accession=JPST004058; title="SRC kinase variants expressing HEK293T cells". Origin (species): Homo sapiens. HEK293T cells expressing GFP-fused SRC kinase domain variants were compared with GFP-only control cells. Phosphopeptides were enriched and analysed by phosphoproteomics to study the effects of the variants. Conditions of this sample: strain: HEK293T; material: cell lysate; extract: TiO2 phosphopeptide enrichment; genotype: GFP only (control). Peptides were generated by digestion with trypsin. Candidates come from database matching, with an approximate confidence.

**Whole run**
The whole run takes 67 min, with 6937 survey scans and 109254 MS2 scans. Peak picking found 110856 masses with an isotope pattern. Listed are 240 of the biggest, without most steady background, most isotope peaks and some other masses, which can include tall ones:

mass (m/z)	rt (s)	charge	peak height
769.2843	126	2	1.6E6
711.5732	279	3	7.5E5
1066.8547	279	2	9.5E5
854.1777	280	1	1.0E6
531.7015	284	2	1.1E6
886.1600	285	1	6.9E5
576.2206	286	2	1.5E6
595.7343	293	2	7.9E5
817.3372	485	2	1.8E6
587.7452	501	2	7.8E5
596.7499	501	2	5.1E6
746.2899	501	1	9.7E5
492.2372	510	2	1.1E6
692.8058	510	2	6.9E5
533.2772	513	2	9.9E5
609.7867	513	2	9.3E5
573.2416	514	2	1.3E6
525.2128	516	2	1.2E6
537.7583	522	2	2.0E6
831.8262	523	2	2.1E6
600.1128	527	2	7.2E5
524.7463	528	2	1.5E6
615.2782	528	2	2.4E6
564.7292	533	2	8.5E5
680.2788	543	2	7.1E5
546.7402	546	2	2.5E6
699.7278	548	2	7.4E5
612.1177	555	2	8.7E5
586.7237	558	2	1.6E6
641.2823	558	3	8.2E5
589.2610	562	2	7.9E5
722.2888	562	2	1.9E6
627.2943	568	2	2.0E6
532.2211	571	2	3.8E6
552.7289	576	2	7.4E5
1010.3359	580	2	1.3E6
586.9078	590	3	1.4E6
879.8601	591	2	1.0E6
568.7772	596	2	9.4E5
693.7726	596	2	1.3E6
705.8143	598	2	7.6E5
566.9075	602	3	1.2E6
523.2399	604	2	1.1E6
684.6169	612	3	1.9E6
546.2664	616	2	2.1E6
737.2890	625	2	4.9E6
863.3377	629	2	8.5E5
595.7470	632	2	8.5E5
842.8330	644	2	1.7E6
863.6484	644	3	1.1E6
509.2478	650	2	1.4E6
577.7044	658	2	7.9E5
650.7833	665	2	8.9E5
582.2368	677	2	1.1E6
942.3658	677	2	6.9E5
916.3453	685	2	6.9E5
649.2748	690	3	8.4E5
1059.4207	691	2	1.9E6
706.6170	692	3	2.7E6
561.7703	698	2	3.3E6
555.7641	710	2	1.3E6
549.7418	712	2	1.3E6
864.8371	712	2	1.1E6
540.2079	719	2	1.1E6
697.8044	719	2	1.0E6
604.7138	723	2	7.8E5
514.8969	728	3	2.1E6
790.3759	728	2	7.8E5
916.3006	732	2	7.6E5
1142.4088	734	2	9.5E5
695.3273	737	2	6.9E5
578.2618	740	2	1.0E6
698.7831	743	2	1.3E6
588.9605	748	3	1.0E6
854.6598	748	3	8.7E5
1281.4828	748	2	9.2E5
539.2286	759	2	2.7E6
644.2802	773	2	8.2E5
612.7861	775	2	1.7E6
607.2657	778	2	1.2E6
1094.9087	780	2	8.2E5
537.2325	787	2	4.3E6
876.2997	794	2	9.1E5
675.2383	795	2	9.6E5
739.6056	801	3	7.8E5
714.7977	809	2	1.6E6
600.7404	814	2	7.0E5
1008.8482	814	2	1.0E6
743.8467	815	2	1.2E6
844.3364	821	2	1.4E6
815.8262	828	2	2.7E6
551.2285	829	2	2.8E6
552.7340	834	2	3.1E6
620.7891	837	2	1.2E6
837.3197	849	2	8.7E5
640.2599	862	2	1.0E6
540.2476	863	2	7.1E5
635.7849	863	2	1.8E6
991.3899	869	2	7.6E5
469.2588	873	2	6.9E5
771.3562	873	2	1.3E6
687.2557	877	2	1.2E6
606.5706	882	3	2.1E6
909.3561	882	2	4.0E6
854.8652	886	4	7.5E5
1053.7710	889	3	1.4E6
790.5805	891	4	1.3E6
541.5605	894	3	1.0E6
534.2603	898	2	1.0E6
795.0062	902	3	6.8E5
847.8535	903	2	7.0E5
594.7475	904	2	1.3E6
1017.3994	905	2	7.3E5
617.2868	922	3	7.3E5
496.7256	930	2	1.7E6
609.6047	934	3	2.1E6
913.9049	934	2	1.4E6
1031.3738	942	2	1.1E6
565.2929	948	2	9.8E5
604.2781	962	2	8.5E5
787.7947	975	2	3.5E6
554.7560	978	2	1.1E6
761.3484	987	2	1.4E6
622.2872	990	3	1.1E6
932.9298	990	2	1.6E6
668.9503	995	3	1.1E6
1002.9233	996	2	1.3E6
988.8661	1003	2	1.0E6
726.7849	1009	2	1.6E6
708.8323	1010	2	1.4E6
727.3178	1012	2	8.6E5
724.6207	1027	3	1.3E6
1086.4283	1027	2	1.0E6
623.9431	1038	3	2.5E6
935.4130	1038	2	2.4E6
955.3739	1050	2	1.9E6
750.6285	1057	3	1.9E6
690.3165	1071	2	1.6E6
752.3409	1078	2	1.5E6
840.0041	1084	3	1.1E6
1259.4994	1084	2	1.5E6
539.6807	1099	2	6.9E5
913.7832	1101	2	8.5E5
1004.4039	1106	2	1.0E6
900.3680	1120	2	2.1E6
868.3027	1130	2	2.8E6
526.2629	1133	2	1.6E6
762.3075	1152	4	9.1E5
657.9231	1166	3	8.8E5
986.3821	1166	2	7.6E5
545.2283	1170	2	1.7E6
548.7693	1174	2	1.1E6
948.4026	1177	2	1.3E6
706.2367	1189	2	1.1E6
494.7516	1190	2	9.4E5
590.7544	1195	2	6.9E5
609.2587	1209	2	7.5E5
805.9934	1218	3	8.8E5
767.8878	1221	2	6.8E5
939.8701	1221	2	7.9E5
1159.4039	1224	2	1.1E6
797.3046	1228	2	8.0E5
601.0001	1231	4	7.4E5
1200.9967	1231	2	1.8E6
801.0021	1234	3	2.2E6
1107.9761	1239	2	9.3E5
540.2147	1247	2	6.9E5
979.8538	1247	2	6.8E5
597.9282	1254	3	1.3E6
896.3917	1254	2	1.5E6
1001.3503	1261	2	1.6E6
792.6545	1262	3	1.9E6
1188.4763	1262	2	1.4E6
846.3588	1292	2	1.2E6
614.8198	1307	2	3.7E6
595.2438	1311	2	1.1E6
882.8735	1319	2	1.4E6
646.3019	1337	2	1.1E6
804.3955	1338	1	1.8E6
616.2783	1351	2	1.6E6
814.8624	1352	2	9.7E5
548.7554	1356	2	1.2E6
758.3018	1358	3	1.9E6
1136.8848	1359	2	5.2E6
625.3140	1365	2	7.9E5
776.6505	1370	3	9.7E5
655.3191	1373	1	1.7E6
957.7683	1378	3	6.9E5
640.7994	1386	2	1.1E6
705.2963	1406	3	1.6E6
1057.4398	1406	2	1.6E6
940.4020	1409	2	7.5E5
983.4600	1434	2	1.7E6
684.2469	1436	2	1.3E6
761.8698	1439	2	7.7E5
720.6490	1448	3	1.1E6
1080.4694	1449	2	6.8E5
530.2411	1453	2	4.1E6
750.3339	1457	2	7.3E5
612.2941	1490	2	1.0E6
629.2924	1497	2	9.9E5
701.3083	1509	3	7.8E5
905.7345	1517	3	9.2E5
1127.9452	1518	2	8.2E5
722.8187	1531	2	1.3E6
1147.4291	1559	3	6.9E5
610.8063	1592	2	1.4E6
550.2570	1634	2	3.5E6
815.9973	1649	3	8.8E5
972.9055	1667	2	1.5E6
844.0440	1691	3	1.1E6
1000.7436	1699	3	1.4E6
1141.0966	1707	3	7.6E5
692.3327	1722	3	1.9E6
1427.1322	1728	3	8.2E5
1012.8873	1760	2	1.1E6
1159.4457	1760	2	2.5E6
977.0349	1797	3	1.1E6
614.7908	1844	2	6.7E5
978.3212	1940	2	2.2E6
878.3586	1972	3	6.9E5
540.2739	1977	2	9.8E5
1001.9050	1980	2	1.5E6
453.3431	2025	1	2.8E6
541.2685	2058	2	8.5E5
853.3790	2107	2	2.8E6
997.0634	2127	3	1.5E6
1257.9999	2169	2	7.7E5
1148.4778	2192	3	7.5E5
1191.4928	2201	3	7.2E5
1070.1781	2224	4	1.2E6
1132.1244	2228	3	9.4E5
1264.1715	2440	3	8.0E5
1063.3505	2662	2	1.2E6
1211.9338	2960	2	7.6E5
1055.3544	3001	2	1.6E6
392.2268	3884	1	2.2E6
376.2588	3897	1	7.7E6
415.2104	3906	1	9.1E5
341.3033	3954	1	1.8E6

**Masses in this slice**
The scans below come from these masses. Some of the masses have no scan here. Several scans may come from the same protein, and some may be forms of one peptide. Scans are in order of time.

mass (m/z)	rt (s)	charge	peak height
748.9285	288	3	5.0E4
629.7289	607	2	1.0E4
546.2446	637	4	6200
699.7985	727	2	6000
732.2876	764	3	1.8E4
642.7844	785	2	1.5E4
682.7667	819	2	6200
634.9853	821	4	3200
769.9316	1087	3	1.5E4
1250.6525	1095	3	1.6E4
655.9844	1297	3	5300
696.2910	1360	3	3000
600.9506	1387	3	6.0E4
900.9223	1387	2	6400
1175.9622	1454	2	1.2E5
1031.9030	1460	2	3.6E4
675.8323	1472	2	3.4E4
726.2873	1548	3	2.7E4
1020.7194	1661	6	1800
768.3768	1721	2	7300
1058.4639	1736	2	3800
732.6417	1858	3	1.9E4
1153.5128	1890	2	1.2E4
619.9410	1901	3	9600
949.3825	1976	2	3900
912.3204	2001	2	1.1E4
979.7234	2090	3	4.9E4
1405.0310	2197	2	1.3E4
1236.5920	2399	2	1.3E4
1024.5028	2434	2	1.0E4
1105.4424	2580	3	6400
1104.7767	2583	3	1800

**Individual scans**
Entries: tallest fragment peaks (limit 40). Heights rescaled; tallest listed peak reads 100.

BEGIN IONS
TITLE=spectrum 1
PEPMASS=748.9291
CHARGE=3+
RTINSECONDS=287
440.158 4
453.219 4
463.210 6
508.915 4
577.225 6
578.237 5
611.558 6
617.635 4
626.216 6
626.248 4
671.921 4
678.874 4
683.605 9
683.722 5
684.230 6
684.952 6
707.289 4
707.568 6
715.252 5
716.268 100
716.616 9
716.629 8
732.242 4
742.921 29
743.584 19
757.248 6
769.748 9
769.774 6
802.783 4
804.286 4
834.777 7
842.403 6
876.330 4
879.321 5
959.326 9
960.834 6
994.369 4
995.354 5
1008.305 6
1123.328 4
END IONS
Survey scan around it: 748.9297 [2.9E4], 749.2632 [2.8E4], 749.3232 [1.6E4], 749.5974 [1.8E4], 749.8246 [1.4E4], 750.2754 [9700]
Assigned peaks:
463.210,y3 +C[+57.0215]QR
578.237,y4 +D
707.289,y5 +E
879.321,y7 +GD
440.158,y7(2+)
994.369,y8 +N[+0.9840]
626.248,y10(2+) +EK
1123.328,b9
626.216,b10(2+) +K
683.722,b11(2+) +N[+0.9840]
769.748,b13(2+) +GD
804.286,y6-H2O
876.330,y15-NH3(2+)
959.326,y16-H2O(2+)
577.225,b10-H3PO4(2+)
716.268,prec-H3PO4(3+)
742.921,prec-H2O(3+)
684.230,b11(2+) iso1
Likeliest peptide: T[+79.9663]KS[+79.9663]DESGEEKN[+0.9840]GDEDC[+57.0215]QR (80%) / something unlisted (20%)
Protein: La-related protein 1 (LARP1, Q6PKG0), if the peptide is right

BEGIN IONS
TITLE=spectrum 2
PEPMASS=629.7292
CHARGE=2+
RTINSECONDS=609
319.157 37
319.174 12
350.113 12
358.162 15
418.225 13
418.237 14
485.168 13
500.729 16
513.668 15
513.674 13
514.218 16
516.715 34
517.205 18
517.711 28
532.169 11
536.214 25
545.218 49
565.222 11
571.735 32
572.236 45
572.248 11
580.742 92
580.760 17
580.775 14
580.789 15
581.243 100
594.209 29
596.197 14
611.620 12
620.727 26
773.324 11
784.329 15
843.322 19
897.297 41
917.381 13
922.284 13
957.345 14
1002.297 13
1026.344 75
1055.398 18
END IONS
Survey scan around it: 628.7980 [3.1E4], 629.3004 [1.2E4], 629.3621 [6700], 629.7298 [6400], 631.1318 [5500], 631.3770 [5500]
Assigned peaks:
319.157,y3 +DGK
418.225,y4 +V
594.209,y11(2+)
773.324,y7-H2O
917.381,y9-H3PO4
516.715,y10-H3PO4(2+)
545.218,y11-H3PO4(2+)
485.168,b6-H3PO4
922.284,b9-H2O
957.345,b10-H3PO4
580.742,prec-H3PO4(2+)
620.727,prec-H2O(2+)
358.162,internal EEV
Likeliest peptide: AGDGS[+79.9663]DEEVDGK (99%)
Protein: Myosin-9 (MYH9, P35579)

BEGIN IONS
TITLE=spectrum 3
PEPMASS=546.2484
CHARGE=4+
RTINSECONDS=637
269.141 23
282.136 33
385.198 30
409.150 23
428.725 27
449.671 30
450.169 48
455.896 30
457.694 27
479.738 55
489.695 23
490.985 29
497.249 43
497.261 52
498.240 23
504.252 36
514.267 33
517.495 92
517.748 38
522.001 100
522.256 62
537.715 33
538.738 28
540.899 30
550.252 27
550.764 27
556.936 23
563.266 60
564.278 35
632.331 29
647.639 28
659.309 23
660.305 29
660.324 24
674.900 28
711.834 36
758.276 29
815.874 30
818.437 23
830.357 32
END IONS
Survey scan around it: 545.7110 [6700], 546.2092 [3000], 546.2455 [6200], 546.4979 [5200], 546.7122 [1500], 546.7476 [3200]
Assigned peaks:
563.266,b5
282.136,b5(2+)
830.357,y8-NH3
711.834,y13-H3PO4(2+)
Likeliest peptide: DRPGHVS[+79.9663]QKYSQEGNSGQK (20%) / DRPGHVSQKY[+79.9663]SQEGNSGQK (15%) / DRPGHVSQKYSQEGNS[+79.9663]GQK (15%) / DRPGHVSQKYS[+79.9663]QEGNSGQK (5%) / something unlisted (45%)
Protein: RNA-binding protein 12B (RBM12B, Q8IXT5), if the peptide is right

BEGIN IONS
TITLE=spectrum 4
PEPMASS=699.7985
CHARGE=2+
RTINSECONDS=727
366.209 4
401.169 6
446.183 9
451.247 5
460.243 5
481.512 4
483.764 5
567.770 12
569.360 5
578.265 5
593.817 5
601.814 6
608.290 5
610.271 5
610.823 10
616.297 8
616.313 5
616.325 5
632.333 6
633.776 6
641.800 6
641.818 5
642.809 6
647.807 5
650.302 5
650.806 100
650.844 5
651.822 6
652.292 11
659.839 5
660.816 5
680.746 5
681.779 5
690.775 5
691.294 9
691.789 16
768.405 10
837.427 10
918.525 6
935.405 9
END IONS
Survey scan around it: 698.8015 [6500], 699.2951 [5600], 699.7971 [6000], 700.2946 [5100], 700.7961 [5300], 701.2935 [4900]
Assigned peaks:
460.243,y4
768.405,y7 +PNP
935.405,y8 +S[+79.9663]
567.770,y10(2+) +AK
616.297,y11(2+) +P
837.427,y8-H3PO4
366.209,b4-H3PO4
446.183,b4-H2O
650.806,prec-H3PO4(2+)
691.294,prec-NH3(2+)
Likeliest peptide: S[+79.9663]PAKS[+79.9663]PNPSTPR (85%) / something unlisted (15%)
Protein: Ribosomal L1 domain-containing protein 1 (RSL1D1, O76021)

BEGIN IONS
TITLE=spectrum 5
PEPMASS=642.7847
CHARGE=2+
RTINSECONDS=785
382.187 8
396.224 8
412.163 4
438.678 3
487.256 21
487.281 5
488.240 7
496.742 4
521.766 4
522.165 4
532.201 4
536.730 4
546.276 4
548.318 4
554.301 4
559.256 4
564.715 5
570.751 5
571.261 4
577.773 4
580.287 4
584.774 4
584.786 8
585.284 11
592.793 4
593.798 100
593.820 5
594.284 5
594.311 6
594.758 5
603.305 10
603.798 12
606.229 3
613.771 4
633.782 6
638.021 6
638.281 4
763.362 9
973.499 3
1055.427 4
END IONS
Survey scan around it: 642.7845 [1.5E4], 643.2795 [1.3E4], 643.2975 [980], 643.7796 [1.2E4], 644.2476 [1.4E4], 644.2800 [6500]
Assigned peaks:
763.362,y6
382.187,y6(2+)
973.499,y8 +PI
487.256,y8(2+)
570.751,y9(2+) +S[+79.9663]
521.766,y9-H3PO4(2+)
593.798,prec-H3PO4(2+)
633.782,prec-H2O(2+)
Likeliest peptide: SGS[+79.9663]PISSEERR (85%) / something unlisted (15%)
Protein: DNA-directed RNA polymerase II subunit GRINL1A (POLR2M, P0CAP2)

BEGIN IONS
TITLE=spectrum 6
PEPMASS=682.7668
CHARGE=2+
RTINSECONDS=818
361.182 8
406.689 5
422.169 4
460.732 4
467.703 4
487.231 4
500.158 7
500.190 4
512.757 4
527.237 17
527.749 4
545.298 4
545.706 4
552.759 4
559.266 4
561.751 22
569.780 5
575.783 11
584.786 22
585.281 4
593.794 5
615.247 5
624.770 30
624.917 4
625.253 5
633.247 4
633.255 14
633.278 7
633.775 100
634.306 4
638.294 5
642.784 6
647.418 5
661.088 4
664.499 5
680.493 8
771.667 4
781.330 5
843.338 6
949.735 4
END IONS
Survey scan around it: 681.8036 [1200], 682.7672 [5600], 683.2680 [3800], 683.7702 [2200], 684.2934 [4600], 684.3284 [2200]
Assigned peaks:
843.338,y6
422.169,y6(2+)
527.237,y8(2+) +PI
561.751,y9-H3PO4(2+)
633.775,prec-H3PO4(2+)
Likeliest peptide: SGS[+79.9663]PISS[+79.9663]EERR (45%) / SGS[+79.9663]PIS[+79.9663]SEERR (40%) / something unlisted (15%)
Protein: DNA-directed RNA polymerase II subunit GRINL1A (POLR2M, P0CAP2)

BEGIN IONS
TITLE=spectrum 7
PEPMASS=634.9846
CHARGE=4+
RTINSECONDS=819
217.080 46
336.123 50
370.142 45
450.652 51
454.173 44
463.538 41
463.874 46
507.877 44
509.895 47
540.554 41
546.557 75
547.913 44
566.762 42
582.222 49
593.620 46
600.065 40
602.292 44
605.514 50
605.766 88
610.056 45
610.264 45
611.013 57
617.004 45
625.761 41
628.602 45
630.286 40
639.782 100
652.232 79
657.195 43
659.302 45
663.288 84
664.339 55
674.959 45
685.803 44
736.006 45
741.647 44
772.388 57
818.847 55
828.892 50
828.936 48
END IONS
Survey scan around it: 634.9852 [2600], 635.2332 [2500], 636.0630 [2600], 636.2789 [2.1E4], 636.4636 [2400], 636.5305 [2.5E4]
Assigned peaks: no ion series assigned
Likeliest peptide: KMSDDEDDDEEEY[+79.9663]GKEEHEK (40%) / KMS[+79.9663]DDEDDDEEEYGKEEHEK (20%) / something unlisted (40%)
Protein: Transcription elongation factor SPT6 (SUPT6H, Q7KZ85), if the peptide is right

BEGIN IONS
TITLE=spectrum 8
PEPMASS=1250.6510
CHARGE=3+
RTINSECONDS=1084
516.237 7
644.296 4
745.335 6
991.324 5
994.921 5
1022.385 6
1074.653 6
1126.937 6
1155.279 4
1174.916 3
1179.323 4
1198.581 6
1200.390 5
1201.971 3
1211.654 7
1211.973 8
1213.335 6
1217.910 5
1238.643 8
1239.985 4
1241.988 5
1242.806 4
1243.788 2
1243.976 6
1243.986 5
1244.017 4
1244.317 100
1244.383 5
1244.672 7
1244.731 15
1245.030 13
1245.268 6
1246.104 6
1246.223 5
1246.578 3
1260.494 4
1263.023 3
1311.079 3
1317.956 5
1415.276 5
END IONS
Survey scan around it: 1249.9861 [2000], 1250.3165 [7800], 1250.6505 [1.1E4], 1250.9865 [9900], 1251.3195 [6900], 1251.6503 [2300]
Assigned peaks: no ion series assigned
Likeliest peptide: unidentified

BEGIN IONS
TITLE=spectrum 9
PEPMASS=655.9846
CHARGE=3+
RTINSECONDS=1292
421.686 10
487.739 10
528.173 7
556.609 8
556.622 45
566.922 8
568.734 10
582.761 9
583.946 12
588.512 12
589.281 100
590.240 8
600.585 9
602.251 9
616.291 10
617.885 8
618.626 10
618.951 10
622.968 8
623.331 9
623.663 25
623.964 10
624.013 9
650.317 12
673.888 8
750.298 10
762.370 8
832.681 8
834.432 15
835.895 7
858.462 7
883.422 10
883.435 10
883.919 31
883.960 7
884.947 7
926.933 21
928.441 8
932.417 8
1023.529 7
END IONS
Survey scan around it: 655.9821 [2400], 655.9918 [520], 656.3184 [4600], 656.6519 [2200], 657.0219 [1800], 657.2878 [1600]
Assigned peaks:
421.686,y7(2+)
883.422,y15(2+)
589.281,y15(3+)
926.933,y16(2+) +S
1023.529,b9
616.291,y6-H3PO4
487.739,y9-H3PO4(2+)
834.432,y15-H3PO4(2+)
623.331,prec-H3PO4(3+)
650.317,prec-NH3(3+)
Likeliest peptide: ISPPIKEEETKGDS[+79.9663]VEK (80%) / ISPPIKEEET[+79.9663]KGDSVEK (5%)
Protein: Zinc finger CCCH domain-containing protein 14 (ZC3H14, Q6PJT7)

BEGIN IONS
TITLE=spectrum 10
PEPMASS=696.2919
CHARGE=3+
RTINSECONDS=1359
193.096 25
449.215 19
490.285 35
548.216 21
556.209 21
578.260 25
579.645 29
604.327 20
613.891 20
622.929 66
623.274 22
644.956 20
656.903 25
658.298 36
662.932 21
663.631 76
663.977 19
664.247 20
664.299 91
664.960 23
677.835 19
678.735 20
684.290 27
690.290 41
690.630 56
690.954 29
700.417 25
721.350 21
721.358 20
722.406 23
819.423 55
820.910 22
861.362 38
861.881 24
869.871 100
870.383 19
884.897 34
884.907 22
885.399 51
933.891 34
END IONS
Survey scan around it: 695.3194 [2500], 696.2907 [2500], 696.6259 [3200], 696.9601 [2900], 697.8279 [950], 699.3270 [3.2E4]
Assigned peaks:
490.285,y4
604.327,y5 +N
819.423,y7 +SQ
677.835,y11(2+)
721.350,y12(2+) +S
933.891,y15(2+) +ES[+79.9663]E
622.929,y15(3+)
884.907,y15-H3PO4(2+)
193.096,a2
663.631,prec-H3PO4(3+)
690.290,prec-H2O(3+)
449.215,internal RYE
690.630,prec-H2O(3+) iso1
Likeliest peptide: GYES[+79.9663]ESSRYESQNTELK (85%) / something unlisted (15%)
Protein: Zinc finger protein 768 (ZNF768, Q9H5H4)

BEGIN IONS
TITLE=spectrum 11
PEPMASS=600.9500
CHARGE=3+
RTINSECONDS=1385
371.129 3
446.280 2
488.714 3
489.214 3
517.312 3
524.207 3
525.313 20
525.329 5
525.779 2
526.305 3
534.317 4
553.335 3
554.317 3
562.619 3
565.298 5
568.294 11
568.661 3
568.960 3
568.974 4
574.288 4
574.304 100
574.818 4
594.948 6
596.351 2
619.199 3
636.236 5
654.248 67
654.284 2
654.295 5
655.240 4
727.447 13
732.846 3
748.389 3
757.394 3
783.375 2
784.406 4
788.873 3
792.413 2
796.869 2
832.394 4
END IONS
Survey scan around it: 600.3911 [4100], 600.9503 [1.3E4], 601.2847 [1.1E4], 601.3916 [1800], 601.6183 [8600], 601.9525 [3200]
Assigned peaks:
727.447,y7
525.779,y9(2+) +RS[+79.9663]
574.304,y10(2+) +P
732.846,y13(2+) +DSD
796.869,y14(2+) +Q
832.394,y15(2+) +A
654.248,b6
525.313,y10-H3PO4(2+)
565.298,y10-H2O(2+)
636.236,b6-H2O
488.714,b9-H3PO4(2+)
568.294,prec-H3PO4(3+)
594.948,prec-H2O(3+)
553.335,internal PTLGIA
489.214,b9-H3PO4(2+) iso1
Likeliest peptide: HAQDSDPRS[+79.9663]PTLGIAR (90%)
Protein: Cell division cycle-associated protein 3 (CDCA3, Q99618)

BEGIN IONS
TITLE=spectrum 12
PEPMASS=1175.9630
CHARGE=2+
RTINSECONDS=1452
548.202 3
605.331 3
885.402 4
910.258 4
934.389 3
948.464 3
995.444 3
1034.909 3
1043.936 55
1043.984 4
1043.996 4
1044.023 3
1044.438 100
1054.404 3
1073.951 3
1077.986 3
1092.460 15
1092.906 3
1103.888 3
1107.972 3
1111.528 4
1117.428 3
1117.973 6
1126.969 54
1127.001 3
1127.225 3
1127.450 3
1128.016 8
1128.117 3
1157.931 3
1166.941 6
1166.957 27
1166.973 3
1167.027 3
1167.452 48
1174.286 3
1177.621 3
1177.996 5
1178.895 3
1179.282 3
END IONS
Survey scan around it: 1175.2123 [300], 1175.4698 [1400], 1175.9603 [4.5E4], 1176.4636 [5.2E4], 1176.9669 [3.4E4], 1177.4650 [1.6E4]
Assigned peaks:
948.464,y8
1111.528,y9 +Y
1043.936,y17(2+)
1092.460,y18(2+) +P
1034.909,y17-H2O(2+)
1126.969,prec-H3PO4(2+)
1166.957,prec-H2O(2+)
1167.452,prec-NH3(2+)
Likeliest peptide: S[+79.9663]PGYESESS[+79.9663]RYESQNTELK (20%) / S[+79.9663]PGYESES[+79.9663]SRYESQNTELK (15%) / S[+79.9663]PGYES[+79.9663]ESSRYESQNTELK (10%) / S[+79.9663]PGY[+79.9663]ESESSRYESQNTELK (10%) / something unlisted (45%)
Protein: Zinc finger protein 768 (ZNF768, Q9H5H4), if the peptide is right

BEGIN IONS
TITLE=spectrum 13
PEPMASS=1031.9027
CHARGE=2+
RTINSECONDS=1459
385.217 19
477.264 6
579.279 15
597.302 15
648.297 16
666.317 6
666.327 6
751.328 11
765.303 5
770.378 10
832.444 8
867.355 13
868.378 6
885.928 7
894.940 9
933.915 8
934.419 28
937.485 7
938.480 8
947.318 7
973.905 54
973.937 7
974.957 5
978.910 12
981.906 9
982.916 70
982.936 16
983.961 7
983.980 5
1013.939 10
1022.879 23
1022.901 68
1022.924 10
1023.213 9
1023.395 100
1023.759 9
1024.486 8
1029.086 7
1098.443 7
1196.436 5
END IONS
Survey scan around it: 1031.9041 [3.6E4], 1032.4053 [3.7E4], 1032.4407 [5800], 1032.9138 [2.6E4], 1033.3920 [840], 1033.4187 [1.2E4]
Assigned peaks:
867.355,y7
385.217,b3 +ERV
597.302,b5 +PD
1196.436,b10
937.485,y9-H3PO4
579.279,b5-H2O
666.317,b6-H3PO4
1098.443,b10-H3PO4
982.916,prec-H3PO4(2+)
1022.901,prec-H2O(2+)
1023.395,prec-NH3(2+)
938.480,y9-H3PO4 iso1
Likeliest peptide: ERVPDS[+79.9663]PS[+79.9663]PAPS[+79.9663]LEEGR (75%) / something unlisted (25%)
Protein: Dachshund homolog 1 (DACH1, Q9UI36), if the peptide is right

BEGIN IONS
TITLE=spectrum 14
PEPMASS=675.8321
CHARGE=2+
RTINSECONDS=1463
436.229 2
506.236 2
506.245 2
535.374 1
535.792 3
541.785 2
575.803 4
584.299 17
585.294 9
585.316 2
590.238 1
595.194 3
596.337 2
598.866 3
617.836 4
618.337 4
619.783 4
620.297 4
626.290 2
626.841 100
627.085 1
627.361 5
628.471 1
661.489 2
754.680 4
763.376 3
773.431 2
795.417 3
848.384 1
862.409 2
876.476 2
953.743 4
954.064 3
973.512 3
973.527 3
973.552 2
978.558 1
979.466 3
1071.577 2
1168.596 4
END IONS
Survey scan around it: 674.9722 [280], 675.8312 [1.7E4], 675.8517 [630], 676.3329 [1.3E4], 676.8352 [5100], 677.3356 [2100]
Assigned peaks:
506.245,y4
763.376,y6 +KE
876.476,y7 +I
973.527,y8 +P
535.792,y9(2+) +P
626.841,prec-H3PO4(2+)
Likeliest peptide: IS[+79.9663]PPIKEEETK (99%)
Protein: Zinc finger CCCH domain-containing protein 14 (ZC3H14, Q6PJT7)

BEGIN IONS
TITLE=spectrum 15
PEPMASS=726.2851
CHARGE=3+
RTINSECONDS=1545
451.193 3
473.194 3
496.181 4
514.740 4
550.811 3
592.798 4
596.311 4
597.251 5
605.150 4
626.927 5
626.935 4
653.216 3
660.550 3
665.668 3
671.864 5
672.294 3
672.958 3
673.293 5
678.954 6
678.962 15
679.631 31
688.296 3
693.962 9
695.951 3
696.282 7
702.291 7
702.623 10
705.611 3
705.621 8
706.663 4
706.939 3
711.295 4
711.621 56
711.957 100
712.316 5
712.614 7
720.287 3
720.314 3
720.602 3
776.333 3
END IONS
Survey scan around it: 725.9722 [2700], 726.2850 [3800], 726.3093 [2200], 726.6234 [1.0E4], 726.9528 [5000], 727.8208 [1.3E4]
Assigned peaks: no ion series assigned
Likeliest peptide: none found

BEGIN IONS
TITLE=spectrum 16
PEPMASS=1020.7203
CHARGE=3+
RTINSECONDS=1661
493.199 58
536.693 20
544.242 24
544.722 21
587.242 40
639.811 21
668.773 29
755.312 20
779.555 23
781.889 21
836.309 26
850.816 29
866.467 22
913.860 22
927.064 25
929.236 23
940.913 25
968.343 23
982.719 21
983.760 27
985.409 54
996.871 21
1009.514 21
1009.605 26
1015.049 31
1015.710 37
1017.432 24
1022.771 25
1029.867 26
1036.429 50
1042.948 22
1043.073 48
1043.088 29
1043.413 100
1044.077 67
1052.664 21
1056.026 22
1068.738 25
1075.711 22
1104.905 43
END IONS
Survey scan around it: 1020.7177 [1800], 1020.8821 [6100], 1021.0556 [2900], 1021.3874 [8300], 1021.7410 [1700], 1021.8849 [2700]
Assigned peaks: no ion series assigned
Likeliest peptide: no confident match

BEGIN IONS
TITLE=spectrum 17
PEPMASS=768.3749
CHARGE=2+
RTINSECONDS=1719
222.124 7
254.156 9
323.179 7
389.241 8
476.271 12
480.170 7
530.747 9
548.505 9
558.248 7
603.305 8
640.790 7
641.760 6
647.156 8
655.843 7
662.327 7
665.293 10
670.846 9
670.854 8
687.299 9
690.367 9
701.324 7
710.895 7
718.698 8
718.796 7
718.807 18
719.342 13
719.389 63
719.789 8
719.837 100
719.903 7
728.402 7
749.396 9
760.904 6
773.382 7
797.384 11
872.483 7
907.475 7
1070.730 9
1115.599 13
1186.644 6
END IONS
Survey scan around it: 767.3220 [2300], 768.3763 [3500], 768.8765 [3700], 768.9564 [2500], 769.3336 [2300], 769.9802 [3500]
Assigned peaks: no ion series assigned
Likeliest peptide: no peptide assigned

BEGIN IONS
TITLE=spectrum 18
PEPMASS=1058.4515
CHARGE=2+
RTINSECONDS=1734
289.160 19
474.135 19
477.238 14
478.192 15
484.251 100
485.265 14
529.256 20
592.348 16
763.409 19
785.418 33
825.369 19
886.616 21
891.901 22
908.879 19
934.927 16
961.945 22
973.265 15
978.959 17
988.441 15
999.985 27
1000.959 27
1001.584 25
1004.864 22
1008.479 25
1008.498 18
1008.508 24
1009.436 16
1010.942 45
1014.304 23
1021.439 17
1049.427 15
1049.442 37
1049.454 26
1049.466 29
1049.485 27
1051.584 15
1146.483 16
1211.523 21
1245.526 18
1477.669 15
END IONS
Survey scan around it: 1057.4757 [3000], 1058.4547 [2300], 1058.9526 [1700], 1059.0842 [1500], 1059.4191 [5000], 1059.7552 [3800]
Assigned peaks:
484.251,y4
785.418,y7 +TSL
934.927,y17(2+)
1146.483,b11-H2O
1049.442,prec-H2O(2+)
Likeliest peptide: SC[+57.0215]SSSPTQSEIS[+79.9663]TSLPPDR (35%) / SC[+57.0215]SSSPTQS[+79.9663]EISTSLPPDR (10%) / something unlisted (55%)
Protein: Scm-like with four MBT domains protein 1 (SFMBT1, Q9UHJ3), if the peptide is right

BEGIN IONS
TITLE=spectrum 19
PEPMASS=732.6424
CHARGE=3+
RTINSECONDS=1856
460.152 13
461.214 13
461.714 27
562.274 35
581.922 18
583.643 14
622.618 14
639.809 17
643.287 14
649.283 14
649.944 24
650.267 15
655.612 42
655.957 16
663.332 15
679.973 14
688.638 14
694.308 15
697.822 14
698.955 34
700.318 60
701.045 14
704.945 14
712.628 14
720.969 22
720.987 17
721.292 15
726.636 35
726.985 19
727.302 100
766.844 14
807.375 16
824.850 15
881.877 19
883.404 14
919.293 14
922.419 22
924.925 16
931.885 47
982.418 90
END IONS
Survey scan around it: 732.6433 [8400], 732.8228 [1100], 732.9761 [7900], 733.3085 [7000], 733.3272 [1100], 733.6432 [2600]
Assigned peaks:
562.274,y4
663.332,y5 +T
807.375,y7 +SG
461.214,y8(2+) +N
639.809,y11(2+) +PFL
931.885,y16(2+)
982.418,y17(2+) +T
698.955,y18(3+) +M
726.636,prec-H2O(3+)
Likeliest peptide: TMTTNSS[+79.9663]DPFLNSGTYHSR (40%) / TMTTNS[+79.9663]SDPFLNSGTYHSR (35%) / TMTT[+79.9663]NSSDPFLNSGTYHSR (5%) / something unlisted (20%)
Protein: Transcriptional coactivator YAP1 (YAP1, P46937)

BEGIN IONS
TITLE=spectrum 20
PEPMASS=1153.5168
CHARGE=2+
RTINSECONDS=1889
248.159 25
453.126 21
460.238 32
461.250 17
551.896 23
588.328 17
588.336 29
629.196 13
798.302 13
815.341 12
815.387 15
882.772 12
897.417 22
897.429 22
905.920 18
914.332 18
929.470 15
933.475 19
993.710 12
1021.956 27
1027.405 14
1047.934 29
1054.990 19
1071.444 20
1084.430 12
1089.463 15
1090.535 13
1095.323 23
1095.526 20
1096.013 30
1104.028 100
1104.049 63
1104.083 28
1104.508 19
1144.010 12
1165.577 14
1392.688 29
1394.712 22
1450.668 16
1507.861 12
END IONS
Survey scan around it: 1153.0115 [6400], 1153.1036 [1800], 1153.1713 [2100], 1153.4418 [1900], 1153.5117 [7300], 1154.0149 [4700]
Assigned peaks:
248.159,y2 +TK
460.238,y4 +PD
588.336,y5 +K
1165.577,y10
1392.688,y13 +IGG
905.920,y17(2+)
798.302,b7
897.417,y17-NH3(2+)
815.341,b8-H3PO4
1071.444,b20-NH3(2+)
1104.028,prec-H3PO4(2+)
1144.010,prec-H2O(2+)
Likeliest peptide: VIS[+79.9663]DSESDIGGSDVEFKPDTK isolated at M+1 (60%) / VISDSES[+79.9663]DIGGSDVEFKPDTK isolated at M+1 (10%) / VISDS[+79.9663]ESDIGGSDVEFKPDTK isolated at M+1 (5%) / something unlisted (25%)
Protein: DNA mismatch repair protein Msh6 (MSH6, P52701), if the peptide is right

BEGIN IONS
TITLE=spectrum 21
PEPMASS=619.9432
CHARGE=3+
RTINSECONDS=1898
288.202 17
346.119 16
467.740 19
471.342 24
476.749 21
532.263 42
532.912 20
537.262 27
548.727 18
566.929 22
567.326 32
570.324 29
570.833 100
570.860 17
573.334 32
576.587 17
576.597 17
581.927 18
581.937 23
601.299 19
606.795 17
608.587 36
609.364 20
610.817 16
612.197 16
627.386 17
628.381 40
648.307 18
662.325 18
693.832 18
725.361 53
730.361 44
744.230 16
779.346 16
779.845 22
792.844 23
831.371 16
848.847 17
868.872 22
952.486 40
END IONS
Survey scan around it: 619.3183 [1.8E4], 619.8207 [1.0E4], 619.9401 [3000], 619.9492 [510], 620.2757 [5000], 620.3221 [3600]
Assigned peaks:
725.361,y6
952.486,y9 +GGI
476.749,y9(2+)
606.795,y11(2+) +ME
779.346,y14(2+) +TED
581.927,y15(3+) +W
627.386,y6-H3PO4
467.740,y9-H2O(2+)
532.263,y10-H2O(2+)
730.361,y14-H3PO4(2+)
779.845,y14(2+) iso1
Likeliest peptide: NWTEDMEGGISS[+79.9663]PVKK (80%) / NWTEDMEGGIS[+79.9663]SPVKK (10%)
Protein: Nuclear factor 1 C-type (NFIC, P08651)

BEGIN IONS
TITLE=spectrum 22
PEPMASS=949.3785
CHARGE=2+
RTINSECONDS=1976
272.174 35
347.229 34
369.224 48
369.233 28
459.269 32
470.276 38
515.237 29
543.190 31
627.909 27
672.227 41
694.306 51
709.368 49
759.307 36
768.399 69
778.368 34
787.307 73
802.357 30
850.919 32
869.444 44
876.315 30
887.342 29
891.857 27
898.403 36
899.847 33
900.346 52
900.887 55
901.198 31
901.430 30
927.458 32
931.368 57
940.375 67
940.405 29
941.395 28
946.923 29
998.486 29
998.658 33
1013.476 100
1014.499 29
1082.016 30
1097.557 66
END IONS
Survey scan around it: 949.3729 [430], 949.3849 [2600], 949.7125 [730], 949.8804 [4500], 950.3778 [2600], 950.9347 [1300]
Assigned peaks:
272.174,y2 +PR
1013.476,y9
891.857,y16(2+)
778.368,y7-NH3
787.307,b8-H3PO4
940.375,prec-H2O(2+)
Likeliest peptide: DESTDS[+79.9663]GLSMSSYSVPR (40%) / DEST[+79.9663]DSGLSMSSYSVPR (10%) / DES[+79.9663]TDSGLSMSSYSVPR (5%) / something unlisted (45%)
Protein: Transcriptional coactivator YAP1 (YAP1, P46937), if the peptide is right

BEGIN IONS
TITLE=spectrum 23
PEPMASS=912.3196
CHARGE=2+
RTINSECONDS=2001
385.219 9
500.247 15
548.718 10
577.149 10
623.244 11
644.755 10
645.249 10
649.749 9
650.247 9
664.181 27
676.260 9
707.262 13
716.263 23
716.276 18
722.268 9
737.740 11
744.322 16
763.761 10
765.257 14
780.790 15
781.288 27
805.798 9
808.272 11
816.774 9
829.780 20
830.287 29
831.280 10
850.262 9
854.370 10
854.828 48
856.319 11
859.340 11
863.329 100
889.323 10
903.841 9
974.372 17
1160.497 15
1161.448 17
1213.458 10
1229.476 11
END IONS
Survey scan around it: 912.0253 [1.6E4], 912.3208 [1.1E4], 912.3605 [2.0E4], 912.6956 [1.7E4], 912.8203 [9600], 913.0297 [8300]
Assigned peaks:
664.181,y5
850.262,y6 +W
385.219,b3 +EVR
500.247,b4 +D
744.322,b6 +ED
859.340,b7 +D
974.372,b8 +D
765.257,b12(2+)
829.780,b13(2+) +E
1229.476,b10-H3PO4
716.263,b12-H3PO4(2+)
780.790,b13-H3PO4(2+)
863.329,prec-H3PO4(2+)
781.288,b13-H3PO4(2+) iso1
830.287,b13(2+) iso1
Likeliest peptide: EVRDEDDDWS[+79.9663]SDEF (50%) / EVRDEDDDWSS[+79.9663]DEF (50%)
Protein: DNA-directed RNA polymerase II subunit GRINL1A (POLR2M, P0CAP2)

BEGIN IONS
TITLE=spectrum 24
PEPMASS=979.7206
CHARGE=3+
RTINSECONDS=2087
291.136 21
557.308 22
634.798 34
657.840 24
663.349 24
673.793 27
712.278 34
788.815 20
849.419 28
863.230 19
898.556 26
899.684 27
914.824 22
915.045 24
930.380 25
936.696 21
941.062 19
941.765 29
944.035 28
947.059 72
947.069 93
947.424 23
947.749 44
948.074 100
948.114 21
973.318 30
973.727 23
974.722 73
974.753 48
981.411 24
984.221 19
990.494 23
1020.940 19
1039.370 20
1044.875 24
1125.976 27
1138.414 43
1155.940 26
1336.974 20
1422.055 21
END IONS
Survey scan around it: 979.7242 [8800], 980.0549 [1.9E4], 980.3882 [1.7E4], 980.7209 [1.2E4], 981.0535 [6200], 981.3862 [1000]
Assigned peaks:
673.793,y10(2+)
1044.875,y16(2+)
663.349,b6
849.419,b7 +W
973.318,b15-H2O(2+)
947.059,prec-H3PO4(3+)
973.727,prec-H2O(3+)
Likeliest peptide: KNTFTAWS[+79.9663]DEESDY[+79.9663]EIDDRDVNK (25%) / KNTFTAWSDEES[+79.9663]DY[+79.9663]EIDDRDVNK (25%) / KNTFTAWS[+79.9663]DEES[+79.9663]DYEIDDRDVNK (10%) / something unlisted (40%)
Protein: La-related protein 1 (LARP1, Q6PKG0), if the peptide is right

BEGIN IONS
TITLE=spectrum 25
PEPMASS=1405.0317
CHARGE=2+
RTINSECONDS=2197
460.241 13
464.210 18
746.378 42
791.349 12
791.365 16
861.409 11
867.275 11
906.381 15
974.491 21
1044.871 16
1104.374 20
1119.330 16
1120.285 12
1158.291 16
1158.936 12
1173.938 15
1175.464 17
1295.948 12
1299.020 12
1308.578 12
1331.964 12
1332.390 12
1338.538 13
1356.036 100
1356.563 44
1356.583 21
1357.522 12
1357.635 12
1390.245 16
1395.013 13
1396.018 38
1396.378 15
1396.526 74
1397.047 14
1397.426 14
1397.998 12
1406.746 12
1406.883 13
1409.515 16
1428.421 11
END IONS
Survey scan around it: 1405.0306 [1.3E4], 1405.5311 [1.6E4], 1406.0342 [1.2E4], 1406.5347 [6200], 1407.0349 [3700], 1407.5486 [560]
Assigned peaks:
746.378,y6
861.409,y7 +D
974.491,y8 +I
1044.871,y16(2+)
464.210,b4
1428.421,b11
1331.964,b21(2+)
1299.020,y21-H3PO4(2+)
1356.036,prec-H3PO4(2+)
1396.018,prec-H2O(2+)
1396.526,prec-NH3(2+)
Likeliest peptide: NTFTAWS[+79.9663]DEES[+79.9663]DYEIDDRDVNK (65%) / NTFTAWSDEES[+79.9663]DY[+79.9663]EIDDRDVNK (10%) / something unlisted (25%)
Protein: La-related protein 1 (LARP1, Q6PKG0), if the peptide is right

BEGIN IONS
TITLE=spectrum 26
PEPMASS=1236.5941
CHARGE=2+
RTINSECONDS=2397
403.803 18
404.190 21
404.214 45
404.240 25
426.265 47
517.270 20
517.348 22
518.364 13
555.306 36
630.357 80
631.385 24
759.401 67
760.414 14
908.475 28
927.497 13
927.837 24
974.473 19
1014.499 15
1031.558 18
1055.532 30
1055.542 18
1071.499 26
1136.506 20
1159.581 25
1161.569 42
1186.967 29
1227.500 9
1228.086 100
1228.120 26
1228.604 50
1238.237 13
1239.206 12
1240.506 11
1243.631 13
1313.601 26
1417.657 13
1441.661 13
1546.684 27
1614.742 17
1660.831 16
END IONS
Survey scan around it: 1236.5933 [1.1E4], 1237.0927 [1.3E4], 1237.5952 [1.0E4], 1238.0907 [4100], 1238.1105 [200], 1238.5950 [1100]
Assigned peaks:
404.190,y3 +NDR
517.270,y4 +I
630.357,y5 +L
759.401,y6 +E
974.473,y8 +NT
1159.581,y10 +QG
1417.657,y12 +EE
1546.684,y13 +E
426.265,b4
555.306,b5 +E
1055.532,b9
1313.601,b11 +EE
1441.661,b12 +Q
1014.499,y9-NH3
1071.499,y18-H2O(2+)
908.475,b8-H2O
1228.086,prec-NH3(2+)
Likeliest peptide: IAQLEEELEEEQGNTELINDR (99%)
Protein: Myosin-9 (MYH9, P35579)

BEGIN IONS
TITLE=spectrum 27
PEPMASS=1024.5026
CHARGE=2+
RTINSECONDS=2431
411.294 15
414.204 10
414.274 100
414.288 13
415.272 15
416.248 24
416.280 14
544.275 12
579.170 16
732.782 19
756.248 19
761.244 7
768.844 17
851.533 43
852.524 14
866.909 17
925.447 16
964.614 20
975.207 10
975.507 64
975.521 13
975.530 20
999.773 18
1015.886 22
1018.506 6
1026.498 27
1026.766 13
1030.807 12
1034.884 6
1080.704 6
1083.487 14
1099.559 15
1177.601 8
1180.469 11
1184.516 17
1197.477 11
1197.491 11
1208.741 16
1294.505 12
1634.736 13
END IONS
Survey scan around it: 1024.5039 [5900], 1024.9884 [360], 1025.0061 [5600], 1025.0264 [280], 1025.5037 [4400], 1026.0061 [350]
Assigned peaks:
414.274,y4
851.533,y8
964.614,y9 +I
544.275,b5
1197.477,b10
1294.505,b11 +P
1634.736,b14 +QLV
975.507,prec-H3PO4(2+)
Likeliest peptide: KATNES[+79.9663]EDEIPQLVPIGK (80%) / something unlisted (20%)
Protein: Ribosomal L1 domain-containing protein 1 (RSL1D1, O76021), if the peptide is right

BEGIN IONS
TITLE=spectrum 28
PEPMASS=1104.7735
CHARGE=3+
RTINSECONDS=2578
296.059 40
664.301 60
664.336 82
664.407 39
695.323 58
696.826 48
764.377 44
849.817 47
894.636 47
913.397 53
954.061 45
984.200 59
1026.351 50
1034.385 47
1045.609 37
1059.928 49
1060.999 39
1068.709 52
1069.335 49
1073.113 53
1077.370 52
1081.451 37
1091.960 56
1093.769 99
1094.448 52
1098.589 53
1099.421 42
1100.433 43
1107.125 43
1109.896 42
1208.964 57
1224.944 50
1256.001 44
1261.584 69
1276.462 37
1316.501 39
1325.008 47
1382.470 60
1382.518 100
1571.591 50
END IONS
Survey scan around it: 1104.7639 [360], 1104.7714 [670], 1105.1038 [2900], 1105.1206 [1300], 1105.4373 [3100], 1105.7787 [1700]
Assigned peaks:
664.301,y5
1261.584,y10
695.323,y11(2+) +Q
1026.351,b17(2+)
1224.944,b20(2+) +YFS
1325.008,b22(2+) +TV
1382.518,b23(2+) +D
1316.501,b22-NH3(2+)
Likeliest peptide: S[+79.9663]AVHYDEES[+79.9663]GSEEETLQYFSTVDPNYR (15%) / S[+79.9663]AVHYDEESGS[+79.9663]EEETLQYFSTVDPNYR (10%) / S[+79.9663]AVHY[+79.9663]DEESGSEEETLQYFSTVDPNYR (10%) / S[+79.9663]AVHYDEESGSEEET[+79.9663]LQYFSTVDPNYR (10%) / something unlisted (55%)
Protein: Autophagy-related protein 2 homolog B (ATG2B, Q96BY7), if the peptide is right

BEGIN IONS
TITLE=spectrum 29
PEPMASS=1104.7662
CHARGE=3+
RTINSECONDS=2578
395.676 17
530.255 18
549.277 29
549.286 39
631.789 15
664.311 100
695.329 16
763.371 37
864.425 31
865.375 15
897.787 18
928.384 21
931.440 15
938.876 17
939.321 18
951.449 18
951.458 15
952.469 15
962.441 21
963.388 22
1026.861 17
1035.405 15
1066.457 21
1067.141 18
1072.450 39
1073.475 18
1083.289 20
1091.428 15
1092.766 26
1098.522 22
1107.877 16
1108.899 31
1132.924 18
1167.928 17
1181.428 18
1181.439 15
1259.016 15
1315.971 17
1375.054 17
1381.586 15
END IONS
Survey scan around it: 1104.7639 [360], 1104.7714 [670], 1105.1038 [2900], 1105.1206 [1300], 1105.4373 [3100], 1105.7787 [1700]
Assigned peaks:
549.277,y4
664.311,y5 +D
763.371,y6 +V
864.425,y7 +T
951.449,y8 +S
1098.522,y9 +F
695.329,y11(2+) +QY
1107.877,b18(2+)
1181.428,b19(2+) +F
1315.971,b22-H2O(2+)
Likeliest peptide: S[+79.9663]AVHYDEESGSEEET[+79.9663]LQYFSTVDPNYR (20%) / S[+79.9663]AVHYDEES[+79.9663]GSEEETLQYFSTVDPNYR (15%) / S[+79.9663]AVHYDEESGS[+79.9663]EEETLQYFSTVDPNYR (15%) / S[+79.9663]AVHYDEESGSEEETLQY[+79.9663]FSTVDPNYR (10%) / something unlisted (40%)
Protein: Autophagy-related protein 2 homolog B (ATG2B, Q96BY7), if the peptide is right

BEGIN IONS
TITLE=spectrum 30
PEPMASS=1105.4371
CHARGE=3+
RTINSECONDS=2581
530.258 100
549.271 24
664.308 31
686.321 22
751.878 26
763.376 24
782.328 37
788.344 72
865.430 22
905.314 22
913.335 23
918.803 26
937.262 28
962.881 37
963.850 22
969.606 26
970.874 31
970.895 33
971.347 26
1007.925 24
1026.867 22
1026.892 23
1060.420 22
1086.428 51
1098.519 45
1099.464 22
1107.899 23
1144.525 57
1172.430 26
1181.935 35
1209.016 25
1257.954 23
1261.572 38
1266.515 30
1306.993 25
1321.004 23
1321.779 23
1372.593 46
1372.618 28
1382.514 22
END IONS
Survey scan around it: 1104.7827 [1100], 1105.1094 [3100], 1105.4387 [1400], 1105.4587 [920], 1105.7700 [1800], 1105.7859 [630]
Assigned peaks:
549.271,y4
664.308,y5 +D
763.376,y6 +V
1098.519,y9 +FST
1261.572,y10 +Y
751.878,y12(2+) +LQ
1107.899,b18(2+)
1382.514,b23(2+)
1372.618,y11-NH3
686.321,y11-H2O(2+)
913.335,b16-H3PO4(2+)
1172.430,b19-H2O(2+)
Likeliest peptide: S[+79.9663]AVHYDEES[+79.9663]GSEEETLQYFSTVDPNYR isolated at M+2 (20%) / S[+79.9663]AVHYDEESGS[+79.9663]EEETLQYFSTVDPNYR isolated at M+2 (20%) / S[+79.9663]AVHYDEESGSEEET[+79.9663]LQYFSTVDPNYR isolated at M+2 (10%) / S[+79.9663]AVHY[+79.9663]DEESGSEEETLQYFSTVDPNYR isolated at M+2 (10%) / something unlisted (40%)
Protein: Autophagy-related protein 2 homolog B (ATG2B, Q96BY7), if the peptide is right

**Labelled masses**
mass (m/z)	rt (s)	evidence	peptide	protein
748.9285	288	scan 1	T[+79.9663]KS[+79.9663]DESGEEKN[+0.9840]GDEDC[+57.0215]QR (uncertain)	LARP1, if the peptide is right
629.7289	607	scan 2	AGDGS[+79.9663]DEEVDGK	MYH9
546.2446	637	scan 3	DRPGHVS[+79.9663]QKYSQEGNSGQK (only a guess)	RBM12B, if the peptide is right
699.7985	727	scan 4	S[+79.9663]PAKS[+79.9663]PNPSTPR	RSL1D1
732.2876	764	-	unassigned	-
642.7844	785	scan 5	SGS[+79.9663]PISSEERR	POLR2M
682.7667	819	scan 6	SGS[+79.9663]PISS[+79.9663]EERR (site uncertain)	POLR2M
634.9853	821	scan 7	KMSDDEDDDEEEY[+79.9663]GKEEHEK (only a guess)	SUPT6H, if the peptide is right
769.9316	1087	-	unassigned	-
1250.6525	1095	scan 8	unassigned	-
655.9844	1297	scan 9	ISPPIKEEETKGDS[+79.9663]VEK (site uncertain)	ZC3H14
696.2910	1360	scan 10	GYES[+79.9663]ESSRYESQNTELK	ZNF768
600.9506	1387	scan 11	HAQDSDPRS[+79.9663]PTLGIAR	CDCA3
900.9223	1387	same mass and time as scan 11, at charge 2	HAQDSDPRS[+79.9663]PTLGIAR	CDCA3
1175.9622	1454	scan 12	S[+79.9663]PGYESESS[+79.9663]RYESQNTELK (only a guess)	ZNF768, if the peptide is right
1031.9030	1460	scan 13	ERVPDS[+79.9663]PS[+79.9663]PAPS[+79.9663]LEEGR (uncertain)	DACH1, if the peptide is right
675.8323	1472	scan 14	IS[+79.9663]PPIKEEETK	ZC3H14
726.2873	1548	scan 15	unassigned	-
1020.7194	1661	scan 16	unassigned	-
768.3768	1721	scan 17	unassigned	-
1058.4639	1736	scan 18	SC[+57.0215]SSSPTQSEIS[+79.9663]TSLPPDR (only a guess)	SFMBT1, if the peptide is right
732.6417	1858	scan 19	TMTTNSS[+79.9663]DPFLNSGTYHSR (site uncertain)	YAP1
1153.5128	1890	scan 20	VIS[+79.9663]DSESDIGGSDVEFKPDTK isolated at M+1 (uncertain)	MSH6, if the peptide is right
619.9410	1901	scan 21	NWTEDMEGGISS[+79.9663]PVKK (site uncertain)	NFIC
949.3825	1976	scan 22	DESTDS[+79.9663]GLSMSSYSVPR (only a guess)	YAP1, if the peptide is right
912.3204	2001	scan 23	EVRDEDDDWS[+79.9663]SDEF (site uncertain)	POLR2M
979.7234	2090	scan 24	KNTFTAWS[+79.9663]DEESDY[+79.9663]EIDDRDVNK (only a guess)	LARP1, if the peptide is right
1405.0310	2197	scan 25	NTFTAWS[+79.9663]DEES[+79.9663]DYEIDDRDVNK (uncertain)	LARP1, if the peptide is right
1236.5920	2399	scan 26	IAQLEEELEEEQGNTELINDR	MYH9
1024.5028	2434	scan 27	KATNES[+79.9663]EDEIPQLVPIGK (uncertain)	RSL1D1, if the peptide is right
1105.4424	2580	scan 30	S[+79.9663]AVHYDEES[+79.9663]GSEEETLQYFSTVDPNYR isolated at M+2 (only a guess)	ATG2B, if the peptide is right
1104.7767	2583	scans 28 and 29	S[+79.9663]AVHYDEESGSEEET[+79.9663]LQYFSTVDPNYR (only a guess)	ATG2B, if the peptide is right

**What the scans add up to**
- Scans 2 and 26: 2 peptides of Myosin-9 (MYH9, P35579). These scans cover residues 1731-1751 and 1939-1950 of its 1960 residues.
- Scans 5, 6 and 23: 2 peptides of DNA-directed RNA polymerase II subunit GRINL1A (POLR2M, P0CAP2). These scans cover residues 268-278 and 355-368 of its 368 residues.
- Scans 9 and 14: 2 peptides of Zinc finger CCCH domain-containing protein 14 (ZC3H14, Q6PJT7). These scans cover residues 408-424 of its 736 residues.